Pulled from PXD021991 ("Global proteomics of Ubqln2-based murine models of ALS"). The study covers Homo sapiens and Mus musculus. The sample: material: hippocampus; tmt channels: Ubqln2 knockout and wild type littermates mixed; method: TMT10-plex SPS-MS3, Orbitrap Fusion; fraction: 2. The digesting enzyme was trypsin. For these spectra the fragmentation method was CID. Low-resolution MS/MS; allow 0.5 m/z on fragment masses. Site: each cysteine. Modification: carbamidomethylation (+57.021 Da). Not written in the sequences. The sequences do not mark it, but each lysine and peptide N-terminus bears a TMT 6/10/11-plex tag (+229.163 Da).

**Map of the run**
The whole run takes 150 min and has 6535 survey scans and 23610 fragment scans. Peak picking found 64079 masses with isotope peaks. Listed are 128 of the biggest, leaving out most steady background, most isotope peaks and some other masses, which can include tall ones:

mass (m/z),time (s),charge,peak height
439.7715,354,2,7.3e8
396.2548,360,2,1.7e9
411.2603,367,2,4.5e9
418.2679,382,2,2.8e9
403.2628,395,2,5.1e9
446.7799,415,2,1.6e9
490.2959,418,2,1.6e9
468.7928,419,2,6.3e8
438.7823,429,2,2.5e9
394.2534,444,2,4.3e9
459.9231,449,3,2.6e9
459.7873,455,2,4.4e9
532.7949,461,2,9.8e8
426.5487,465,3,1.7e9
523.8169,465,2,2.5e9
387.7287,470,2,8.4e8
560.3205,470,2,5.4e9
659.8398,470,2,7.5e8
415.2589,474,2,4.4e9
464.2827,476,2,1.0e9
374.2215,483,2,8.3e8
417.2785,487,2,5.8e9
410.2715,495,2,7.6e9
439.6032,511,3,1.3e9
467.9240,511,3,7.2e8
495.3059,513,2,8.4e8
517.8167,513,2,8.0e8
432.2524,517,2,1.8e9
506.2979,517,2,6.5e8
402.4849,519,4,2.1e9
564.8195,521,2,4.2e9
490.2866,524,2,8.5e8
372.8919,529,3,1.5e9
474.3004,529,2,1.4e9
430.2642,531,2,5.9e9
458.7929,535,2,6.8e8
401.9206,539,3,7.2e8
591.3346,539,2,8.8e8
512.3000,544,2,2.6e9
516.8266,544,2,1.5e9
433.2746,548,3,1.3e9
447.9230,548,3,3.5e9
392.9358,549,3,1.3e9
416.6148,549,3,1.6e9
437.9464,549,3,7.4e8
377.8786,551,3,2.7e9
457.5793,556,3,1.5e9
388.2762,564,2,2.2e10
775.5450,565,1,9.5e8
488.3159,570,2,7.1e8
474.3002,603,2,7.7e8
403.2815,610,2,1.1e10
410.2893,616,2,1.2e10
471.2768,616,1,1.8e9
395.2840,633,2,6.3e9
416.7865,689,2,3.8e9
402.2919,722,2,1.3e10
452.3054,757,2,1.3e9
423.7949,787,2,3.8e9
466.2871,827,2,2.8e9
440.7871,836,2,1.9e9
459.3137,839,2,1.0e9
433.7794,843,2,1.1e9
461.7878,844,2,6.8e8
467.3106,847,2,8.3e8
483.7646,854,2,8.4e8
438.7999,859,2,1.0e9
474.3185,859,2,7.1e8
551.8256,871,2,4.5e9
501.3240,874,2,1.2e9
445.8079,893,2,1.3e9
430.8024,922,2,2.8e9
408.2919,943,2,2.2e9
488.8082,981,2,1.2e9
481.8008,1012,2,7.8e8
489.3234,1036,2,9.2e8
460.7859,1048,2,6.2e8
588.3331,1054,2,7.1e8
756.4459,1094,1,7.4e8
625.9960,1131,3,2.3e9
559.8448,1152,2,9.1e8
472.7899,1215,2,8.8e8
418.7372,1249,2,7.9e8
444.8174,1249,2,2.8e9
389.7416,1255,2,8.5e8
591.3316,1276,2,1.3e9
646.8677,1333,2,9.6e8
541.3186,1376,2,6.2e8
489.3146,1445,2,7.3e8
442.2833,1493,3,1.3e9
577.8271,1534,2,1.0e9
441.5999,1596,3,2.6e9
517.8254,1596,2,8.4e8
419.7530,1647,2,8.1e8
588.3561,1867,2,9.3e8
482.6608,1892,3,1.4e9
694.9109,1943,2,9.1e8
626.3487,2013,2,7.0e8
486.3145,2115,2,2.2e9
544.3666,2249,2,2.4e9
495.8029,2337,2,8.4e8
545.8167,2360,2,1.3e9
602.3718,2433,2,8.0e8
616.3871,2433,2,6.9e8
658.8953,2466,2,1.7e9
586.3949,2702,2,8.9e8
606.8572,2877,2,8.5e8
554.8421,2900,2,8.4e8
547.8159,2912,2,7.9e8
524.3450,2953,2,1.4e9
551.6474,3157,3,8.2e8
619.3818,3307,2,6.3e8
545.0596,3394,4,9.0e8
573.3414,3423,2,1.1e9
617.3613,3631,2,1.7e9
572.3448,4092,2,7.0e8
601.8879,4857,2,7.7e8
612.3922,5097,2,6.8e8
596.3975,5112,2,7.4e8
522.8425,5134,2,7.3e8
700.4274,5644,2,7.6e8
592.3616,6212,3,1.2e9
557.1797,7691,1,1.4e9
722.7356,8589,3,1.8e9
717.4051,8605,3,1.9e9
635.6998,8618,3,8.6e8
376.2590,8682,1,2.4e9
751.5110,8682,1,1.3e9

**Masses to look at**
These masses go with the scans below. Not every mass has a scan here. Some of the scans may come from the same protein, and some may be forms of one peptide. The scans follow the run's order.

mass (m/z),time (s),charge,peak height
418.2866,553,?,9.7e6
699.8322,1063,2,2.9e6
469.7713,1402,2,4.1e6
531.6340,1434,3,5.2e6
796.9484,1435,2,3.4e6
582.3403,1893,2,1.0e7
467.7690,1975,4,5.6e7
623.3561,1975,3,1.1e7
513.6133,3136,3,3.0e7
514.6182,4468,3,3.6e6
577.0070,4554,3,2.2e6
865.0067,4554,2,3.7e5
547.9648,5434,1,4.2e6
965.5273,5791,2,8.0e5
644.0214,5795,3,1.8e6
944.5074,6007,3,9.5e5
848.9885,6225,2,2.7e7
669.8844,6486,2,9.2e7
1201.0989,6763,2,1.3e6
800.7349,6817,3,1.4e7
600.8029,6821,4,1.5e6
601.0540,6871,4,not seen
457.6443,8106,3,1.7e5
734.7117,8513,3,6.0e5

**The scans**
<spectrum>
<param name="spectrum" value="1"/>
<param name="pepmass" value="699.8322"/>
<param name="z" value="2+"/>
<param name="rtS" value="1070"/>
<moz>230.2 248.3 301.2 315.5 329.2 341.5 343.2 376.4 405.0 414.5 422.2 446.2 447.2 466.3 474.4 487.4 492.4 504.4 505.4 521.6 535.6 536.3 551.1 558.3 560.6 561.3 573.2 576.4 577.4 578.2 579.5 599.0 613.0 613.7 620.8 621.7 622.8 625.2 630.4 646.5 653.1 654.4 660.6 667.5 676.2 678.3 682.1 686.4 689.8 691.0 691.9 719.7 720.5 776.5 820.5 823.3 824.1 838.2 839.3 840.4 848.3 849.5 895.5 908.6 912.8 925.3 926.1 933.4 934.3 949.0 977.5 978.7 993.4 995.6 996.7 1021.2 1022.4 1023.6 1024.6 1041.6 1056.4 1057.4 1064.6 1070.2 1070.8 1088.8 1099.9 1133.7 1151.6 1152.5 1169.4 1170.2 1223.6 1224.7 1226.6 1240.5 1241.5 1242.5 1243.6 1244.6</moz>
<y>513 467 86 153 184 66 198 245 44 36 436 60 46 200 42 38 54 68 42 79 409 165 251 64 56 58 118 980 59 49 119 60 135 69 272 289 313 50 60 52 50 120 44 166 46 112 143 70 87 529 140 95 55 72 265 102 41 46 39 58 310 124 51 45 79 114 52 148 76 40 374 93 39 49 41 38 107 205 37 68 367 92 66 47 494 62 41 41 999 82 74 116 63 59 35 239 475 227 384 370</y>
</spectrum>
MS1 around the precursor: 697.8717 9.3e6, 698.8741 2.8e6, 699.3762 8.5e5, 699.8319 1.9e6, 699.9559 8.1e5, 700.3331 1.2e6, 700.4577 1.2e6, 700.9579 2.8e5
Proposed peptides:
#1 LMSSAEESCR, 0.99
Peaks accounted for:
mz,ion
422.2,y3
551.1,y4
376.4,y6^2
838.2,y7
925.3,y8
1056.4,y9
343.2,b1
561.3,b3
848.3,b6
977.5,b7
405.0,y3-NH3
630.4,b4-H2O
446.2,a2
691.0,p-H2O^2
1057.4,y9+i

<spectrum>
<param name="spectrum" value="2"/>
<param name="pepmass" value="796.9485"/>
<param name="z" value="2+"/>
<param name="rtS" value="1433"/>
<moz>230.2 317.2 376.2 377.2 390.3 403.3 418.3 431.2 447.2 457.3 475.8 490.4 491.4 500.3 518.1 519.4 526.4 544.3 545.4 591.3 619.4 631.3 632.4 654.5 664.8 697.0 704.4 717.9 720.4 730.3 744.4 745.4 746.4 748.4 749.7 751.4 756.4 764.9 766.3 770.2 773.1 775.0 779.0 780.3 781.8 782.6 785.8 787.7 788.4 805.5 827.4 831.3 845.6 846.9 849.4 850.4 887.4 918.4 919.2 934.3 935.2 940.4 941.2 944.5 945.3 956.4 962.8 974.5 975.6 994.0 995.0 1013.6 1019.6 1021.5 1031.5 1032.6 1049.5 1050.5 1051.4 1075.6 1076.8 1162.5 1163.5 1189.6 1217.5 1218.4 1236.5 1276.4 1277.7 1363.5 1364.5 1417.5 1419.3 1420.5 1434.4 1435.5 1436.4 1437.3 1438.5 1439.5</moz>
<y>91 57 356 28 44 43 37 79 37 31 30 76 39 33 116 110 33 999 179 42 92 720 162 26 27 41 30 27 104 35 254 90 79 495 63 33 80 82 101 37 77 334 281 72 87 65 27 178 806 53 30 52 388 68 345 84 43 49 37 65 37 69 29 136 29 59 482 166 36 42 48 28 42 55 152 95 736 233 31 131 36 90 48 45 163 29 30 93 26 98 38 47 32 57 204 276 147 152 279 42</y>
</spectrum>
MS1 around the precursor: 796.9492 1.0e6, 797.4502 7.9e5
Proposed peptides:
#1 SNSTETLSPAK, 0.99
Peaks accounted for:
mz,ion
376.2,y1
447.2,y2
544.3,y3
631.3,y4
744.4,y5
845.6,y6
974.5,y7
1075.6,y8
1162.5,y9
317.2,b1
431.2,b2
518.1,b3
619.4,b4
748.4,b5
849.4,b6
1049.5,b8
1217.5,b10
827.4,y6-H2O
956.4,y7-H2O
500.3,b3-H2O
730.3,b5-H2O
831.3,b6-H2O
944.5,b7-H2O
1031.5,b8-H2O
403.3,a2
591.3,a4
1021.5,a8
1189.6,a10
788.4,p-H2O^2
377.2,y1+i
545.4,y3+i
632.4,y4+i
745.4,y5+i
850.4,b6+i
975.6,y7+i
1032.6,b8-H2O+i
1050.5,b8+i
1163.5,y9+i
1218.4,b10+i

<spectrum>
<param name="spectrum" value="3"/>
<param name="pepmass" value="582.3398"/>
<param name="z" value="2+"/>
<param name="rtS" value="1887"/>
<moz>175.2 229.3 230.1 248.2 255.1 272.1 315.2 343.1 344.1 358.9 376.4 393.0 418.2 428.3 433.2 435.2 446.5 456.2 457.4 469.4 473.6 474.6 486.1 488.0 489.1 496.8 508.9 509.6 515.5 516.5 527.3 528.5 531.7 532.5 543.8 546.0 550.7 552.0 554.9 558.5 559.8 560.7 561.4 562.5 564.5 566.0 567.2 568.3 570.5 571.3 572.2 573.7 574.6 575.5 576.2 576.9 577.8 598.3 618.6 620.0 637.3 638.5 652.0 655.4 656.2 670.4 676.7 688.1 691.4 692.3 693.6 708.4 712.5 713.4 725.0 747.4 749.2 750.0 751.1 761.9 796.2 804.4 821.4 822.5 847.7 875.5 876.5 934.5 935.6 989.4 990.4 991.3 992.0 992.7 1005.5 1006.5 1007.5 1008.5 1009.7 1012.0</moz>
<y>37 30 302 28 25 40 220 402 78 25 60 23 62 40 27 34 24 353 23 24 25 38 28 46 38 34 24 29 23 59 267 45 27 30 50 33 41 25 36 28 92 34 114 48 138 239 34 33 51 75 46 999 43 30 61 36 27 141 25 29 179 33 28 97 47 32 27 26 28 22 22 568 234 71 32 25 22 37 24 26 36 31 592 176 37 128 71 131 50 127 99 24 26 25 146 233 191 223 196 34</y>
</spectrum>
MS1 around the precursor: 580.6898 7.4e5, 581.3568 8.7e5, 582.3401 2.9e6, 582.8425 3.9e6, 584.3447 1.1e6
Proposed peptides:
#1 LIAAGGYNR, 0.99
Peaks accounted for:
mz,ion
175.2,y1
566.0,y5
637.3,y6
708.4,y7
821.4,y8
343.1,b1
456.2,b2
527.3,b3
598.3,b4
655.4,b5
712.5,b6
875.5,b7
989.4,b8
435.2,y3-NH3
315.2,a1
428.3,a2
573.7,p-H2O^2
528.5,b3+i
567.2,y5+i
656.2,b5+i
713.4,b6+i
822.5,y8+i
876.5,b7+i
990.4,b8+i

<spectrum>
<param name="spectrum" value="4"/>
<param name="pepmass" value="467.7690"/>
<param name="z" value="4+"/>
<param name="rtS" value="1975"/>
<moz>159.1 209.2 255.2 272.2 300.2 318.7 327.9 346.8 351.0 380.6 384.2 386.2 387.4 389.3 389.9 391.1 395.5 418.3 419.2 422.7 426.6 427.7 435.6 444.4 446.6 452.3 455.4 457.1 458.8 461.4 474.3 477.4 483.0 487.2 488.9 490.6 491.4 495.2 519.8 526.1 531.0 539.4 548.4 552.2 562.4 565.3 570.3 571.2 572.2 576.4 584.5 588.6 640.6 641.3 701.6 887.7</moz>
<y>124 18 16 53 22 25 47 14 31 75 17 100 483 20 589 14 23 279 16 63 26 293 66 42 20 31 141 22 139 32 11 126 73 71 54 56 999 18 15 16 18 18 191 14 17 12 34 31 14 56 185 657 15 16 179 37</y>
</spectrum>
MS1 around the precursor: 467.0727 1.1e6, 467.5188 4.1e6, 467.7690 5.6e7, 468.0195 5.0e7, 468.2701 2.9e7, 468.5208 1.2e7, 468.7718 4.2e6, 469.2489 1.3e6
Proposed peptides:
#1 KADAHWITTPNR, 0.99
Peaks accounted for:
mz,ion
386.2,y3
487.2,y4
588.6,y5
701.6,y6
887.7,y7
444.4,y7^2
548.4,y9^2
387.4,b3^2
491.4,b5^2
584.5,b6^2
389.9,b6^3
272.2,y2-NH3
570.3,y5-H2O
159.1,Imm-W

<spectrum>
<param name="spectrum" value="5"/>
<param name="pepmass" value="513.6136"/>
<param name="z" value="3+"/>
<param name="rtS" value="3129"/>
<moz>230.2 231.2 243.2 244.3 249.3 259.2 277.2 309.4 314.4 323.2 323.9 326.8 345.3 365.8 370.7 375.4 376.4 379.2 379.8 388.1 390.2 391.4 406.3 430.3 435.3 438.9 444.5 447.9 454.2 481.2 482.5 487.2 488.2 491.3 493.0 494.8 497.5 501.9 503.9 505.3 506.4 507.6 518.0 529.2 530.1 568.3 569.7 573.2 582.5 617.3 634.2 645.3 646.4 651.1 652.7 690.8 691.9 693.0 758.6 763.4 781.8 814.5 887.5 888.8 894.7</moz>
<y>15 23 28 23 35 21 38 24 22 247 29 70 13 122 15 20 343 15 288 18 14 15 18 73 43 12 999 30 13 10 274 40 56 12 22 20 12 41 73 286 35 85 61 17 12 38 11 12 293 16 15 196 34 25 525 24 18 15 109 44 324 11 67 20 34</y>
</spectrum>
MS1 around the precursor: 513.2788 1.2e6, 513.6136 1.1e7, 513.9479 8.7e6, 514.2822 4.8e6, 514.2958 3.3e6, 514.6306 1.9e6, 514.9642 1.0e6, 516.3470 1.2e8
Proposed peptides:
#1 DHYLEFEK, 0.99
Peaks accounted for:
mz,ion
376.4,y1
505.3,y2
652.7,y3
781.8,y4
894.7,y5
447.9,y5^2
482.5,b2
645.3,b3
323.2,b3^2
758.6,b4
379.8,b4^2
887.5,b5
444.5,b5^2
518.0,b6^2
582.5,b7^2
506.4,y2+i
646.4,b3+i

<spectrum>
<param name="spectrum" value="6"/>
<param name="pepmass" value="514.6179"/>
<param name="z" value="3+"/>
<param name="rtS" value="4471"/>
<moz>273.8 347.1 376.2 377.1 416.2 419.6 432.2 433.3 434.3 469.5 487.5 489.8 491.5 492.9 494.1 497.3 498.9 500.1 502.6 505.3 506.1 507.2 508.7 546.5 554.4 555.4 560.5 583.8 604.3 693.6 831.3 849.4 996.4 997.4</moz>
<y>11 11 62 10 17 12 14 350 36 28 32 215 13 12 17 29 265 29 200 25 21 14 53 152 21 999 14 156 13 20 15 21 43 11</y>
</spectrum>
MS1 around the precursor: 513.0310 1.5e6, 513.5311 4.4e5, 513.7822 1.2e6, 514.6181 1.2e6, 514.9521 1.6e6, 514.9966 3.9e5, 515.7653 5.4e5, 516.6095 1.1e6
Proposed peptides:
#1 GDQMSTFLGK, 0.99
Peaks accounted for:
mz,ion
376.2,y1
433.3,y2
693.6,y4
849.4,b6
996.4,b7
498.9,b7^2
555.4,b8^2
583.8,b9^2
489.8,b7-H2O^2
546.5,y3 or b8-H2O^2
508.7,p-H2O^3
377.1,y1+i
434.3,y2+i
997.4,b7+i

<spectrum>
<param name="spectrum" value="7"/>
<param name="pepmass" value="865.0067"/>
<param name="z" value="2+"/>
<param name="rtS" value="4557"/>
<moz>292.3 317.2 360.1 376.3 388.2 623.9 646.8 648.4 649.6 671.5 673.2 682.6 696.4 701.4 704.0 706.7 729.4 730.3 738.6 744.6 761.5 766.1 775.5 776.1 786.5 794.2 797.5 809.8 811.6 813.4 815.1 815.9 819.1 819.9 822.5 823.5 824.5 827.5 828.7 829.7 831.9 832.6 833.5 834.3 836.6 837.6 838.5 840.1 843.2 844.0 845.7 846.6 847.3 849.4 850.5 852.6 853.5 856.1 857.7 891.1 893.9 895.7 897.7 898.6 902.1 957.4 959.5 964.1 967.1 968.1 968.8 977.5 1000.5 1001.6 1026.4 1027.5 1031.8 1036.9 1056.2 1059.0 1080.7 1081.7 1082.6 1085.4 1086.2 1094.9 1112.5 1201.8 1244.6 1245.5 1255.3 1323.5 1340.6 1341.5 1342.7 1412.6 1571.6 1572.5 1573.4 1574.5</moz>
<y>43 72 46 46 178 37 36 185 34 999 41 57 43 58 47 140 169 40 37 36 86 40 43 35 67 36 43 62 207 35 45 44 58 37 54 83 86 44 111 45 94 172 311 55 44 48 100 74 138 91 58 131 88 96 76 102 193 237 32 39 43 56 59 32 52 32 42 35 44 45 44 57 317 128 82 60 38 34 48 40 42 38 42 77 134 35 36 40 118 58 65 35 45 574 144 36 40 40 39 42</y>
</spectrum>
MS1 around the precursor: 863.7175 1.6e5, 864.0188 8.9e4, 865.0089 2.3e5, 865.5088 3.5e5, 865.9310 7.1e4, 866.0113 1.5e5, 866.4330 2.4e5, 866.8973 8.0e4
Proposed peptides:
#1 SAPPFPAAIGSQK, 0.99
Peaks accounted for:
mz,ion
376.3,y1
648.4,y4
761.5,y5
832.6,y6
1000.5,y8
1244.6,y10
1341.5,y11
671.5,y11^2
317.2,b1
388.2,b2
729.4,b5
360.1,a2
701.4,a5
856.1,p-H2O^2
730.3,b5+i
1001.6,y8+i
1245.5,y10+i
1342.7,y11+i

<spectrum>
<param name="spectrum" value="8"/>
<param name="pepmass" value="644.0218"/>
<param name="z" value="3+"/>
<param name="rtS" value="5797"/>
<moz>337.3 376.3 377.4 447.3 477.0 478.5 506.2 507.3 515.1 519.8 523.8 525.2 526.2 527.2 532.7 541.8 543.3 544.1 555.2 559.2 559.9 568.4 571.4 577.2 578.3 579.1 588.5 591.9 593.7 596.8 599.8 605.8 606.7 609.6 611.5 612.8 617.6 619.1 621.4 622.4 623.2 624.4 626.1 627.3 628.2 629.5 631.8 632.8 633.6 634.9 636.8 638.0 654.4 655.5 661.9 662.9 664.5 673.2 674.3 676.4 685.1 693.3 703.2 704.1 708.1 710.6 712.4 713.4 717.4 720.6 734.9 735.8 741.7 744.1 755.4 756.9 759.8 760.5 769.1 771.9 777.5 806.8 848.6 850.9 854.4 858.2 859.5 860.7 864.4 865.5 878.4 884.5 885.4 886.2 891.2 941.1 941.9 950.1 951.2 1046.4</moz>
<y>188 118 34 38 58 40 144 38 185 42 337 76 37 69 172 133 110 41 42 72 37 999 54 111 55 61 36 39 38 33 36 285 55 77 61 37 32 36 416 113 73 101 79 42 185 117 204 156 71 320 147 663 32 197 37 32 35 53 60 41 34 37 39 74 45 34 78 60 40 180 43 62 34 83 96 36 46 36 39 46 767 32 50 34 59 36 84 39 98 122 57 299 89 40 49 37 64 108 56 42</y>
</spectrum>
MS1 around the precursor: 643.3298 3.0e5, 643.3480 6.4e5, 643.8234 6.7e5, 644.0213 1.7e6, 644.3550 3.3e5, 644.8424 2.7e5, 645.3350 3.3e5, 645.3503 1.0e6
Proposed peptides:
#1 AIILDEPTAGVDPYAR, 0.99
Peaks accounted for:
mz,ion
506.2,y4
621.4,y5
720.6,y6
777.5,y7
523.8,y10^2
755.4,b5
884.5,b6
541.8,b8^2
605.8,b10^2
655.5,b11^2
568.4,b9-H2O^2
638.0,p-H2O^3
507.3,y4+i
622.4,y5+i
885.4,b6+i

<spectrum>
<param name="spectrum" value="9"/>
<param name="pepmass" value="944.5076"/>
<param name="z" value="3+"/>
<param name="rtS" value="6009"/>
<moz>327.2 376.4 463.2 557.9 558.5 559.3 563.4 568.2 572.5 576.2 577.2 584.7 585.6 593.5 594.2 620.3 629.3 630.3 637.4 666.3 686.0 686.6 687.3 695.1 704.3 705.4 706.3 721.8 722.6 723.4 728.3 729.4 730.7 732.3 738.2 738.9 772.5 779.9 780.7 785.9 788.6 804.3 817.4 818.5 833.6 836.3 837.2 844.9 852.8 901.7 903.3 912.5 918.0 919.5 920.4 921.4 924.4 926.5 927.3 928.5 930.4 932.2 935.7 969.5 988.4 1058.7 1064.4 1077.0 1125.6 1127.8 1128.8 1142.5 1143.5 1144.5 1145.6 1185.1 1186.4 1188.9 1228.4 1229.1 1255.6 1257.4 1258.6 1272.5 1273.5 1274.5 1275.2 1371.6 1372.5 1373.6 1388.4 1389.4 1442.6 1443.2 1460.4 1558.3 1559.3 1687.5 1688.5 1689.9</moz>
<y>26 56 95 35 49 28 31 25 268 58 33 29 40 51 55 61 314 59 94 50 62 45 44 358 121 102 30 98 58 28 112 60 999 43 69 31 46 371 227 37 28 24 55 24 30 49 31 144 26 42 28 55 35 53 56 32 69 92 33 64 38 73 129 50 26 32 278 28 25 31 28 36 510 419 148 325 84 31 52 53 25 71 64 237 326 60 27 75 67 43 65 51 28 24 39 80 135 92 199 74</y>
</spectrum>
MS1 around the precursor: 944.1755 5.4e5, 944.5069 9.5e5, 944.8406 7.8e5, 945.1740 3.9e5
Proposed peptides:
#1 QAEGLSENGAAMAVEPTQIQLSK isolated at M+1, 0.55
#2 QAEGLSEDGAAMAVEPTQIQLSK, 0.35
Peaks accounted for under the best match:
mz,ion
463.2,y2
576.2,y3
704.3,y4
817.4,y5
1143.5,y8
572.5,y8^2
1272.5,y9
637.4,y9^2
1371.6,y10
721.8,y11^2
728.3,b5
1186.4,b10
1257.4,b11
629.3,b11^2
695.1,b12^2
730.7,b13^2
779.9,b14^2
844.9,b15^2
1064.4,b19^2
1185.1,b21^2
559.3,y3-NH3
928.5,y6-NH3
1125.6,y8-H2O
1255.6,y9-NH3
926.5,b7-H2O
729.4,b5+i
818.5,y5+i
1144.5,y8+i
1258.6,b11+i
1372.5,y10+i

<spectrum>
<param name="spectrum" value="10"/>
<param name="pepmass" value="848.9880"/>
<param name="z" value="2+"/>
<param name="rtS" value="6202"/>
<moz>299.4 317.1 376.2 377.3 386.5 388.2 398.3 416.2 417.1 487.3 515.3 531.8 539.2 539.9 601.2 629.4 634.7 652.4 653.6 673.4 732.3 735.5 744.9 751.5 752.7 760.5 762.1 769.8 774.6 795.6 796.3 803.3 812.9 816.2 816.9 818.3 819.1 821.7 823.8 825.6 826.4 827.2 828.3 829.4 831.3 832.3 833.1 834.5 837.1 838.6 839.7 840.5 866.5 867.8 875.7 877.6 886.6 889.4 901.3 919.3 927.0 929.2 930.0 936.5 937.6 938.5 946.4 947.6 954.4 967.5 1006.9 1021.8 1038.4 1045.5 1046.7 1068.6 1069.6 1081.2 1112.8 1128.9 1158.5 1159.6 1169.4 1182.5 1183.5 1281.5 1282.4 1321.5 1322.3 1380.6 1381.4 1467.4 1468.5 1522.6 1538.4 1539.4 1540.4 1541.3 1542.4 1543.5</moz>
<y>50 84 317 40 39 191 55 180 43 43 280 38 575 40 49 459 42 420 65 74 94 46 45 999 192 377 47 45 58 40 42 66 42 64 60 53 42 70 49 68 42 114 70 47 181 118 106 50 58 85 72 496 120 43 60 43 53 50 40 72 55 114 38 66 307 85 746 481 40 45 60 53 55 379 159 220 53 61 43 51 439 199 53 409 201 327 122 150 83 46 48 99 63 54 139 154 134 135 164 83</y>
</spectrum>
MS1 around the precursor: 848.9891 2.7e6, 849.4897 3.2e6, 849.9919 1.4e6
Proposed peptides:
#1 SVVNMADVIYK, 0.99
Peaks accounted for:
mz,ion
376.2,y1
539.2,y2
652.4,y3
751.5,y4
866.5,y5
937.6,y6
1068.6,y7
1182.5,y8
1281.5,y9
1380.6,y10
317.1,b1
416.2,b2
515.3,b3
629.4,b4
760.5,b5
831.3,b6
946.4,b7
1045.5,b8
1158.5,b9
1321.5,b10
398.3,b2-H2O
388.2,a2
487.3,a3
601.2,a4
732.3,a5
803.3,a6
377.3,y1+i
417.1,b2+i
832.3,b6+i
938.5,y6+i
1046.7,b8+i
1069.6,y7+i
1159.6,b9+i
1183.5,y8+i
1282.4,y9+i
1322.3,b10+i

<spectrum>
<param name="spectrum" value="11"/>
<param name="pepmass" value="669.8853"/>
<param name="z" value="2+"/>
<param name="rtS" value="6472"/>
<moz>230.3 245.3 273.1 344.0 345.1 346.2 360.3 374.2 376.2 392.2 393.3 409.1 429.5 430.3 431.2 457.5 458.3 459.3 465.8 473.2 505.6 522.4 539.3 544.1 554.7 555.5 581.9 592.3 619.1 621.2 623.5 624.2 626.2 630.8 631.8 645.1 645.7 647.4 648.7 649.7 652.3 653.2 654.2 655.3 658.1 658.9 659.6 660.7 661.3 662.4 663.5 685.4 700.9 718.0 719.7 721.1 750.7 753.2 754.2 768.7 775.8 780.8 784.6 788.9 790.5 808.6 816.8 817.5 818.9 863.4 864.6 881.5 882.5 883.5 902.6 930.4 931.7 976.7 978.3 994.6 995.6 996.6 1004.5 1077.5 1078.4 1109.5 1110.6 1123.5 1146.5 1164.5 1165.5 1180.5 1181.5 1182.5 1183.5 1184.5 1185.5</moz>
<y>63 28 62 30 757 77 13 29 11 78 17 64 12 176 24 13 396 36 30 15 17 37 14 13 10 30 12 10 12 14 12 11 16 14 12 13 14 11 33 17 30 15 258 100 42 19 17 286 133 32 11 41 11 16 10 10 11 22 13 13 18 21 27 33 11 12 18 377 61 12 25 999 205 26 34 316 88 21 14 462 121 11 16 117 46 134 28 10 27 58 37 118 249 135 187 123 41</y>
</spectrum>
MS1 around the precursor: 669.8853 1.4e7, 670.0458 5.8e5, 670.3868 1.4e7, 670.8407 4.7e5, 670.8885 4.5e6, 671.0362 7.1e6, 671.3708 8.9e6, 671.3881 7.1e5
Proposed peptides:
#1 DIPVYLFSR, 0.99
Peaks accounted for:
mz,ion
409.1,y3
522.4,y4
685.4,y5
881.5,y7
994.6,y8
345.1,b1
458.3,b2
654.2,b4
817.5,b5
930.4,b6
1077.5,b7
1164.5,b8
392.2,y3-NH3
1146.5,b8-H2O
430.3,a2
660.7,p-H2O^2
393.3,y3-NH3+i
459.3,b2+i
655.3,b4+i
882.5,y7+i
995.6,y8+i
1078.4,b7+i
1165.5,b8+i

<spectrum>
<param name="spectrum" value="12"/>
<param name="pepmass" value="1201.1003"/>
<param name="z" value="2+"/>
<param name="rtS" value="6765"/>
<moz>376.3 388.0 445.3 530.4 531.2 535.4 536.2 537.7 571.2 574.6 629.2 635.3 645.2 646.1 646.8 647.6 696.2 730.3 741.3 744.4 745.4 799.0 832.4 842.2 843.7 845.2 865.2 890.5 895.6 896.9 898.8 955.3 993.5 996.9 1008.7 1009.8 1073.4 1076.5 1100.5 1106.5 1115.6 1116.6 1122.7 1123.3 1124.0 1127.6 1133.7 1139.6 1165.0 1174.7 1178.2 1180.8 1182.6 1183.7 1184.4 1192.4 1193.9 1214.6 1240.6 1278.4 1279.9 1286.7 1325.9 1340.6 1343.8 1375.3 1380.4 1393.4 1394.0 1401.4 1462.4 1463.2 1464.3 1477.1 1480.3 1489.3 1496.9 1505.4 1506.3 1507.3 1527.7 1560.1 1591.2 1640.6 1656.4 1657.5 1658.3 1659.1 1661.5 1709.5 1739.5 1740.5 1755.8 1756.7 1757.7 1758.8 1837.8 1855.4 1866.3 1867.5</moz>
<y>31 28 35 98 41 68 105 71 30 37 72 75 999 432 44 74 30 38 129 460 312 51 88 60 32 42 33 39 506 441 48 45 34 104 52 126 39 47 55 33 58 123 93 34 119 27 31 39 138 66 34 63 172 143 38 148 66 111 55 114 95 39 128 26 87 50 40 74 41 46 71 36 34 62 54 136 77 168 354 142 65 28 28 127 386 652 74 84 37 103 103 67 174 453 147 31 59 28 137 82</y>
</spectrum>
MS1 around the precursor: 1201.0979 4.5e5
Proposed peptides:
#1 WNDVPCNYNLPYVCK isolated at M+1, 0.45
#2 WNDVPCNYN(deam)LPYVCK, 0.25
#3 WN(deam)DVPCNYNLPYVCK, 0.25
Peaks accounted for under the best match:
mz,ion
376.3,y1
536.2,y2
635.3,y3
895.6,y5
1122.7,y7
1656.4,y11
1755.8,y12
530.4,b2
645.2,b3
744.4,b4
1115.6,b7
1278.4,b8
1505.4,b10
1192.4,p-NH3^2
646.1,b3+i

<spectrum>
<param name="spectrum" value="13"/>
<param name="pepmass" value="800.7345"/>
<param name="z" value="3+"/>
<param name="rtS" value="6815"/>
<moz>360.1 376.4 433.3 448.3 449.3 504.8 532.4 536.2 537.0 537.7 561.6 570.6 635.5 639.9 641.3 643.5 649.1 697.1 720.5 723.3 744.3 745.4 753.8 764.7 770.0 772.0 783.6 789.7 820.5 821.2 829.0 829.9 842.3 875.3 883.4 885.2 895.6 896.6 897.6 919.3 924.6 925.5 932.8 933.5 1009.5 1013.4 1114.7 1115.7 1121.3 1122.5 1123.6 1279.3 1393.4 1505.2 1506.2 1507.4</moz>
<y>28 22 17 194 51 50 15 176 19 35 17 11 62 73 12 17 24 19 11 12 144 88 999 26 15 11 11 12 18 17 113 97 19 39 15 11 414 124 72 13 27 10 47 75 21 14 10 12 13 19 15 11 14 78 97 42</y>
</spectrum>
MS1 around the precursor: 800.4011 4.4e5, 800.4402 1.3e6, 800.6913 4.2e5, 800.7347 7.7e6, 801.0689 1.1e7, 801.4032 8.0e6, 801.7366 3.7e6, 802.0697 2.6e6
Proposed peptides:
#1 WNDVPCNYNLPYVCK, 0.99
Peaks accounted for:
mz,ion
376.4,y1
536.2,y2
635.5,y3
895.6,y5
448.3,y5^2
504.8,y6^2
829.0,y11^2
744.3,b4
639.9,b8^2
753.8,b10^2
745.4,b4+i
896.6,y5+i

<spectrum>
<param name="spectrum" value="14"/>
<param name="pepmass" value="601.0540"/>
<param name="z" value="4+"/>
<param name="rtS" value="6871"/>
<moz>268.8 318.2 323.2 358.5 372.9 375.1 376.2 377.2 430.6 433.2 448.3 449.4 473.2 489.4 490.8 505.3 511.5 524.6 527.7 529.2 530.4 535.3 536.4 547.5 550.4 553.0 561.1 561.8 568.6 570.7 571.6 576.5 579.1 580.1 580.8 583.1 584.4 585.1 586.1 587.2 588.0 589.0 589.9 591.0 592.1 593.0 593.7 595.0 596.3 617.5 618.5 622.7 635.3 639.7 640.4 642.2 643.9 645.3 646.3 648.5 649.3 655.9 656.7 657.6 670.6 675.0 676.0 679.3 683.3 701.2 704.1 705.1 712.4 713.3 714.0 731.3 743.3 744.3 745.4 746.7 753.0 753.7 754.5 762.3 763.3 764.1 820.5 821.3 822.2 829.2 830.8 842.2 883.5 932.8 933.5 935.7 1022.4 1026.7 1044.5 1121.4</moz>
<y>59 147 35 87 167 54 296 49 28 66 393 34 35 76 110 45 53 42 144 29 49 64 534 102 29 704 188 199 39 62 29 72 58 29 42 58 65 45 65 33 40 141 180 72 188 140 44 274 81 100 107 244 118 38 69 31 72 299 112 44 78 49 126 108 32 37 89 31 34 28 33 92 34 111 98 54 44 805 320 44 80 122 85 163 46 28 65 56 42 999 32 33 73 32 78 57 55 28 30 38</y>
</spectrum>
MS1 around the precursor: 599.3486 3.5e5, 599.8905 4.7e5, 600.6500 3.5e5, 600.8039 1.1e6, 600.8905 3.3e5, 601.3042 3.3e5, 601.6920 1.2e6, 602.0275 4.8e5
Proposed peptides:
#1 WNDVPCNYNLPYVCK isolated at M+1, 0.98
Peaks accounted for:
mz,ion
376.2,y1
536.4,y2
635.3,y3
318.2,y3^2
448.3,y5^2
561.8,y7^2
829.2,y11^2
645.3,b3
744.3,b4
753.7,b10^2
596.3,p-H2O^4
377.2,y1+i
646.3,b3+i
745.4,b4+i

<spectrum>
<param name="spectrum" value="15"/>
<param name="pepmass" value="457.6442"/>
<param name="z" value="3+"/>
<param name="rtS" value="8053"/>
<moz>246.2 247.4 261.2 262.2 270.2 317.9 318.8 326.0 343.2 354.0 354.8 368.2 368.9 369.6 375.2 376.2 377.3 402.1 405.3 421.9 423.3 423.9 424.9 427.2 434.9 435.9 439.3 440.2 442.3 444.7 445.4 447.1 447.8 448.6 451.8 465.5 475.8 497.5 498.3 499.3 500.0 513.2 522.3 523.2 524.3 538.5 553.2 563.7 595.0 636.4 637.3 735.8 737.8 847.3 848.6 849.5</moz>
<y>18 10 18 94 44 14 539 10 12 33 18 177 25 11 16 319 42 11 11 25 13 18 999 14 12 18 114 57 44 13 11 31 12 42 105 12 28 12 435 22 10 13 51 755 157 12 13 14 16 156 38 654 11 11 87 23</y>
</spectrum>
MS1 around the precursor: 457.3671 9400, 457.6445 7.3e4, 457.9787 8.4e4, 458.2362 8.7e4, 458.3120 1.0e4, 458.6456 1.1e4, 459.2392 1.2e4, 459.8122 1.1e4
Proposed peptides:
#1 VLPPVIFK, 0.99
Peaks accounted for:
mz,ion
376.2,y1
523.2,y2
262.2,y2^2
442.3,b2
318.8,b4^2
848.6,b6
424.9,b6^2
498.3,b7^2
368.2,y4^2 or b5^2
636.4,y3 or b4
451.8,p-H2O^3
377.3,y1+i
524.3,y2+i
849.5,b6+i

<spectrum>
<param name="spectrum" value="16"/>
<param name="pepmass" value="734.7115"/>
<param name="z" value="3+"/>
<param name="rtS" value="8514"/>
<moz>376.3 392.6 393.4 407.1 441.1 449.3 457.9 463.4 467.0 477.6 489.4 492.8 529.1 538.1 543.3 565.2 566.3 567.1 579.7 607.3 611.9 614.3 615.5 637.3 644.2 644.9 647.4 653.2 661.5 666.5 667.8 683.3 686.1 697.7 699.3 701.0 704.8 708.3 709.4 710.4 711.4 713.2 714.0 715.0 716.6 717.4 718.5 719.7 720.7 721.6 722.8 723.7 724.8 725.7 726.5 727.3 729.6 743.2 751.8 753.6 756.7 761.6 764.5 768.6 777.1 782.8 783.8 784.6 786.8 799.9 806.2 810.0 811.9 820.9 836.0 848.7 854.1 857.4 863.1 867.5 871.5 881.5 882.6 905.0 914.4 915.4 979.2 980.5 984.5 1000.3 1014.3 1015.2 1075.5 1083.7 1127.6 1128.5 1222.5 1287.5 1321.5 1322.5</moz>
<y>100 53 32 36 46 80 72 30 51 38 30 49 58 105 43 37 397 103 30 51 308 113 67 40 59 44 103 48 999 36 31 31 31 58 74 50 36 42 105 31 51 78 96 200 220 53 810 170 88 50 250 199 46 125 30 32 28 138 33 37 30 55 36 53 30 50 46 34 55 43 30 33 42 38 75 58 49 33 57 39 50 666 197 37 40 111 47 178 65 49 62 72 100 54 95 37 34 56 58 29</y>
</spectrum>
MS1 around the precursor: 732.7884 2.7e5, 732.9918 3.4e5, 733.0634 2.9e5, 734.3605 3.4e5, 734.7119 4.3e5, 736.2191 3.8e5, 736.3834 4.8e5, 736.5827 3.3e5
Proposed peptides:
#1 GGAAGATSLCFVYPLDFAR, 0.99
Peaks accounted for:
mz,ion
718.5,y6
881.5,y7
980.5,y8
1127.6,y9
1287.5,y10
543.3,b5
614.3,b6
915.4,b9
1075.5,b10
538.1,b10^2
1222.5,b11
611.9,b11^2
661.5,b12^2
743.2,b13^2
449.3,b9-H2O^2
882.6,y7+i
1128.5,y9+i

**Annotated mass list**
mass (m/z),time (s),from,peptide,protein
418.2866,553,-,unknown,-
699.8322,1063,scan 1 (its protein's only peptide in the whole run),LMSSAEESCR,Ints1 (rests on one peptide)
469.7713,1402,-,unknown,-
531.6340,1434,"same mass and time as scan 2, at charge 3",SNSTETLSPAK,Adam22
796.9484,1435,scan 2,SNSTETLSPAK,Adam22
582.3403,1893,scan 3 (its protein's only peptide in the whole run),LIAAGGYNR,Ivns1abp (rests on one peptide)
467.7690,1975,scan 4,KADAHWITTPNR,Gabrg2
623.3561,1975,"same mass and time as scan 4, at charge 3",KADAHWITTPNR,Gabrg2
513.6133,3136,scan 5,DHYLEFEK,Psd3
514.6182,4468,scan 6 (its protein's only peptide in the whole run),GDQMSTFLGK,Slc25a25 (rests on one peptide)
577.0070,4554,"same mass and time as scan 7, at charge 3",SAPPFPAAIGSQK,Psd3
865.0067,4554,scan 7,SAPPFPAAIGSQK,Psd3
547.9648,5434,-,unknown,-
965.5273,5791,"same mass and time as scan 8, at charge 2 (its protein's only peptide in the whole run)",AIILDEPTAGVDPYAR,Abca2 (rests on one peptide)
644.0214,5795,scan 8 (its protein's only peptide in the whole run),AIILDEPTAGVDPYAR,Abca2 (rests on one peptide)
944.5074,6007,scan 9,QAEGLSENGAAMAVEPTQIQLSK isolated at M+1 (uncertain),"Dmd, if the peptide is right"
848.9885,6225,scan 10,SVVNMADVIYK,Adam22
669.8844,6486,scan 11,DIPVYLFSR,Pgm2l1
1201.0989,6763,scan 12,WNDVPCNYNLPYVCK isolated at M+1 (uncertain),Ncan
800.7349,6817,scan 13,WNDVPCNYNLPYVCK,Ncan
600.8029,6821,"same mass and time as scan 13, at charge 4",WNDVPCNYNLPYVCK,Ncan
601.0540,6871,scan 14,WNDVPCNYNLPYVCK isolated at M+1,Ncan
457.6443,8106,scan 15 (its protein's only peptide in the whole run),VLPPVIFK,Mrps22 (rests on one peptide)
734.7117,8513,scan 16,GGAAGATSLCFVYPLDFAR,Slc25a4 (or a close relative)

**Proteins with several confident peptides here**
- Scans 2 and 10: 2 peptides of Disintegrin and metalloproteinase domain-containing protein 22 (Adam22, Q9R1V6). These scans cover residues 266-276 and 853-863 of its 904 residues.
- Scans 5 and 7: 2 peptides of PH and SEC7 domain-containing protein 3 (Psd3, Q2PFD7). These scans cover residues 890-902 and 960-967 of its 1037 residues.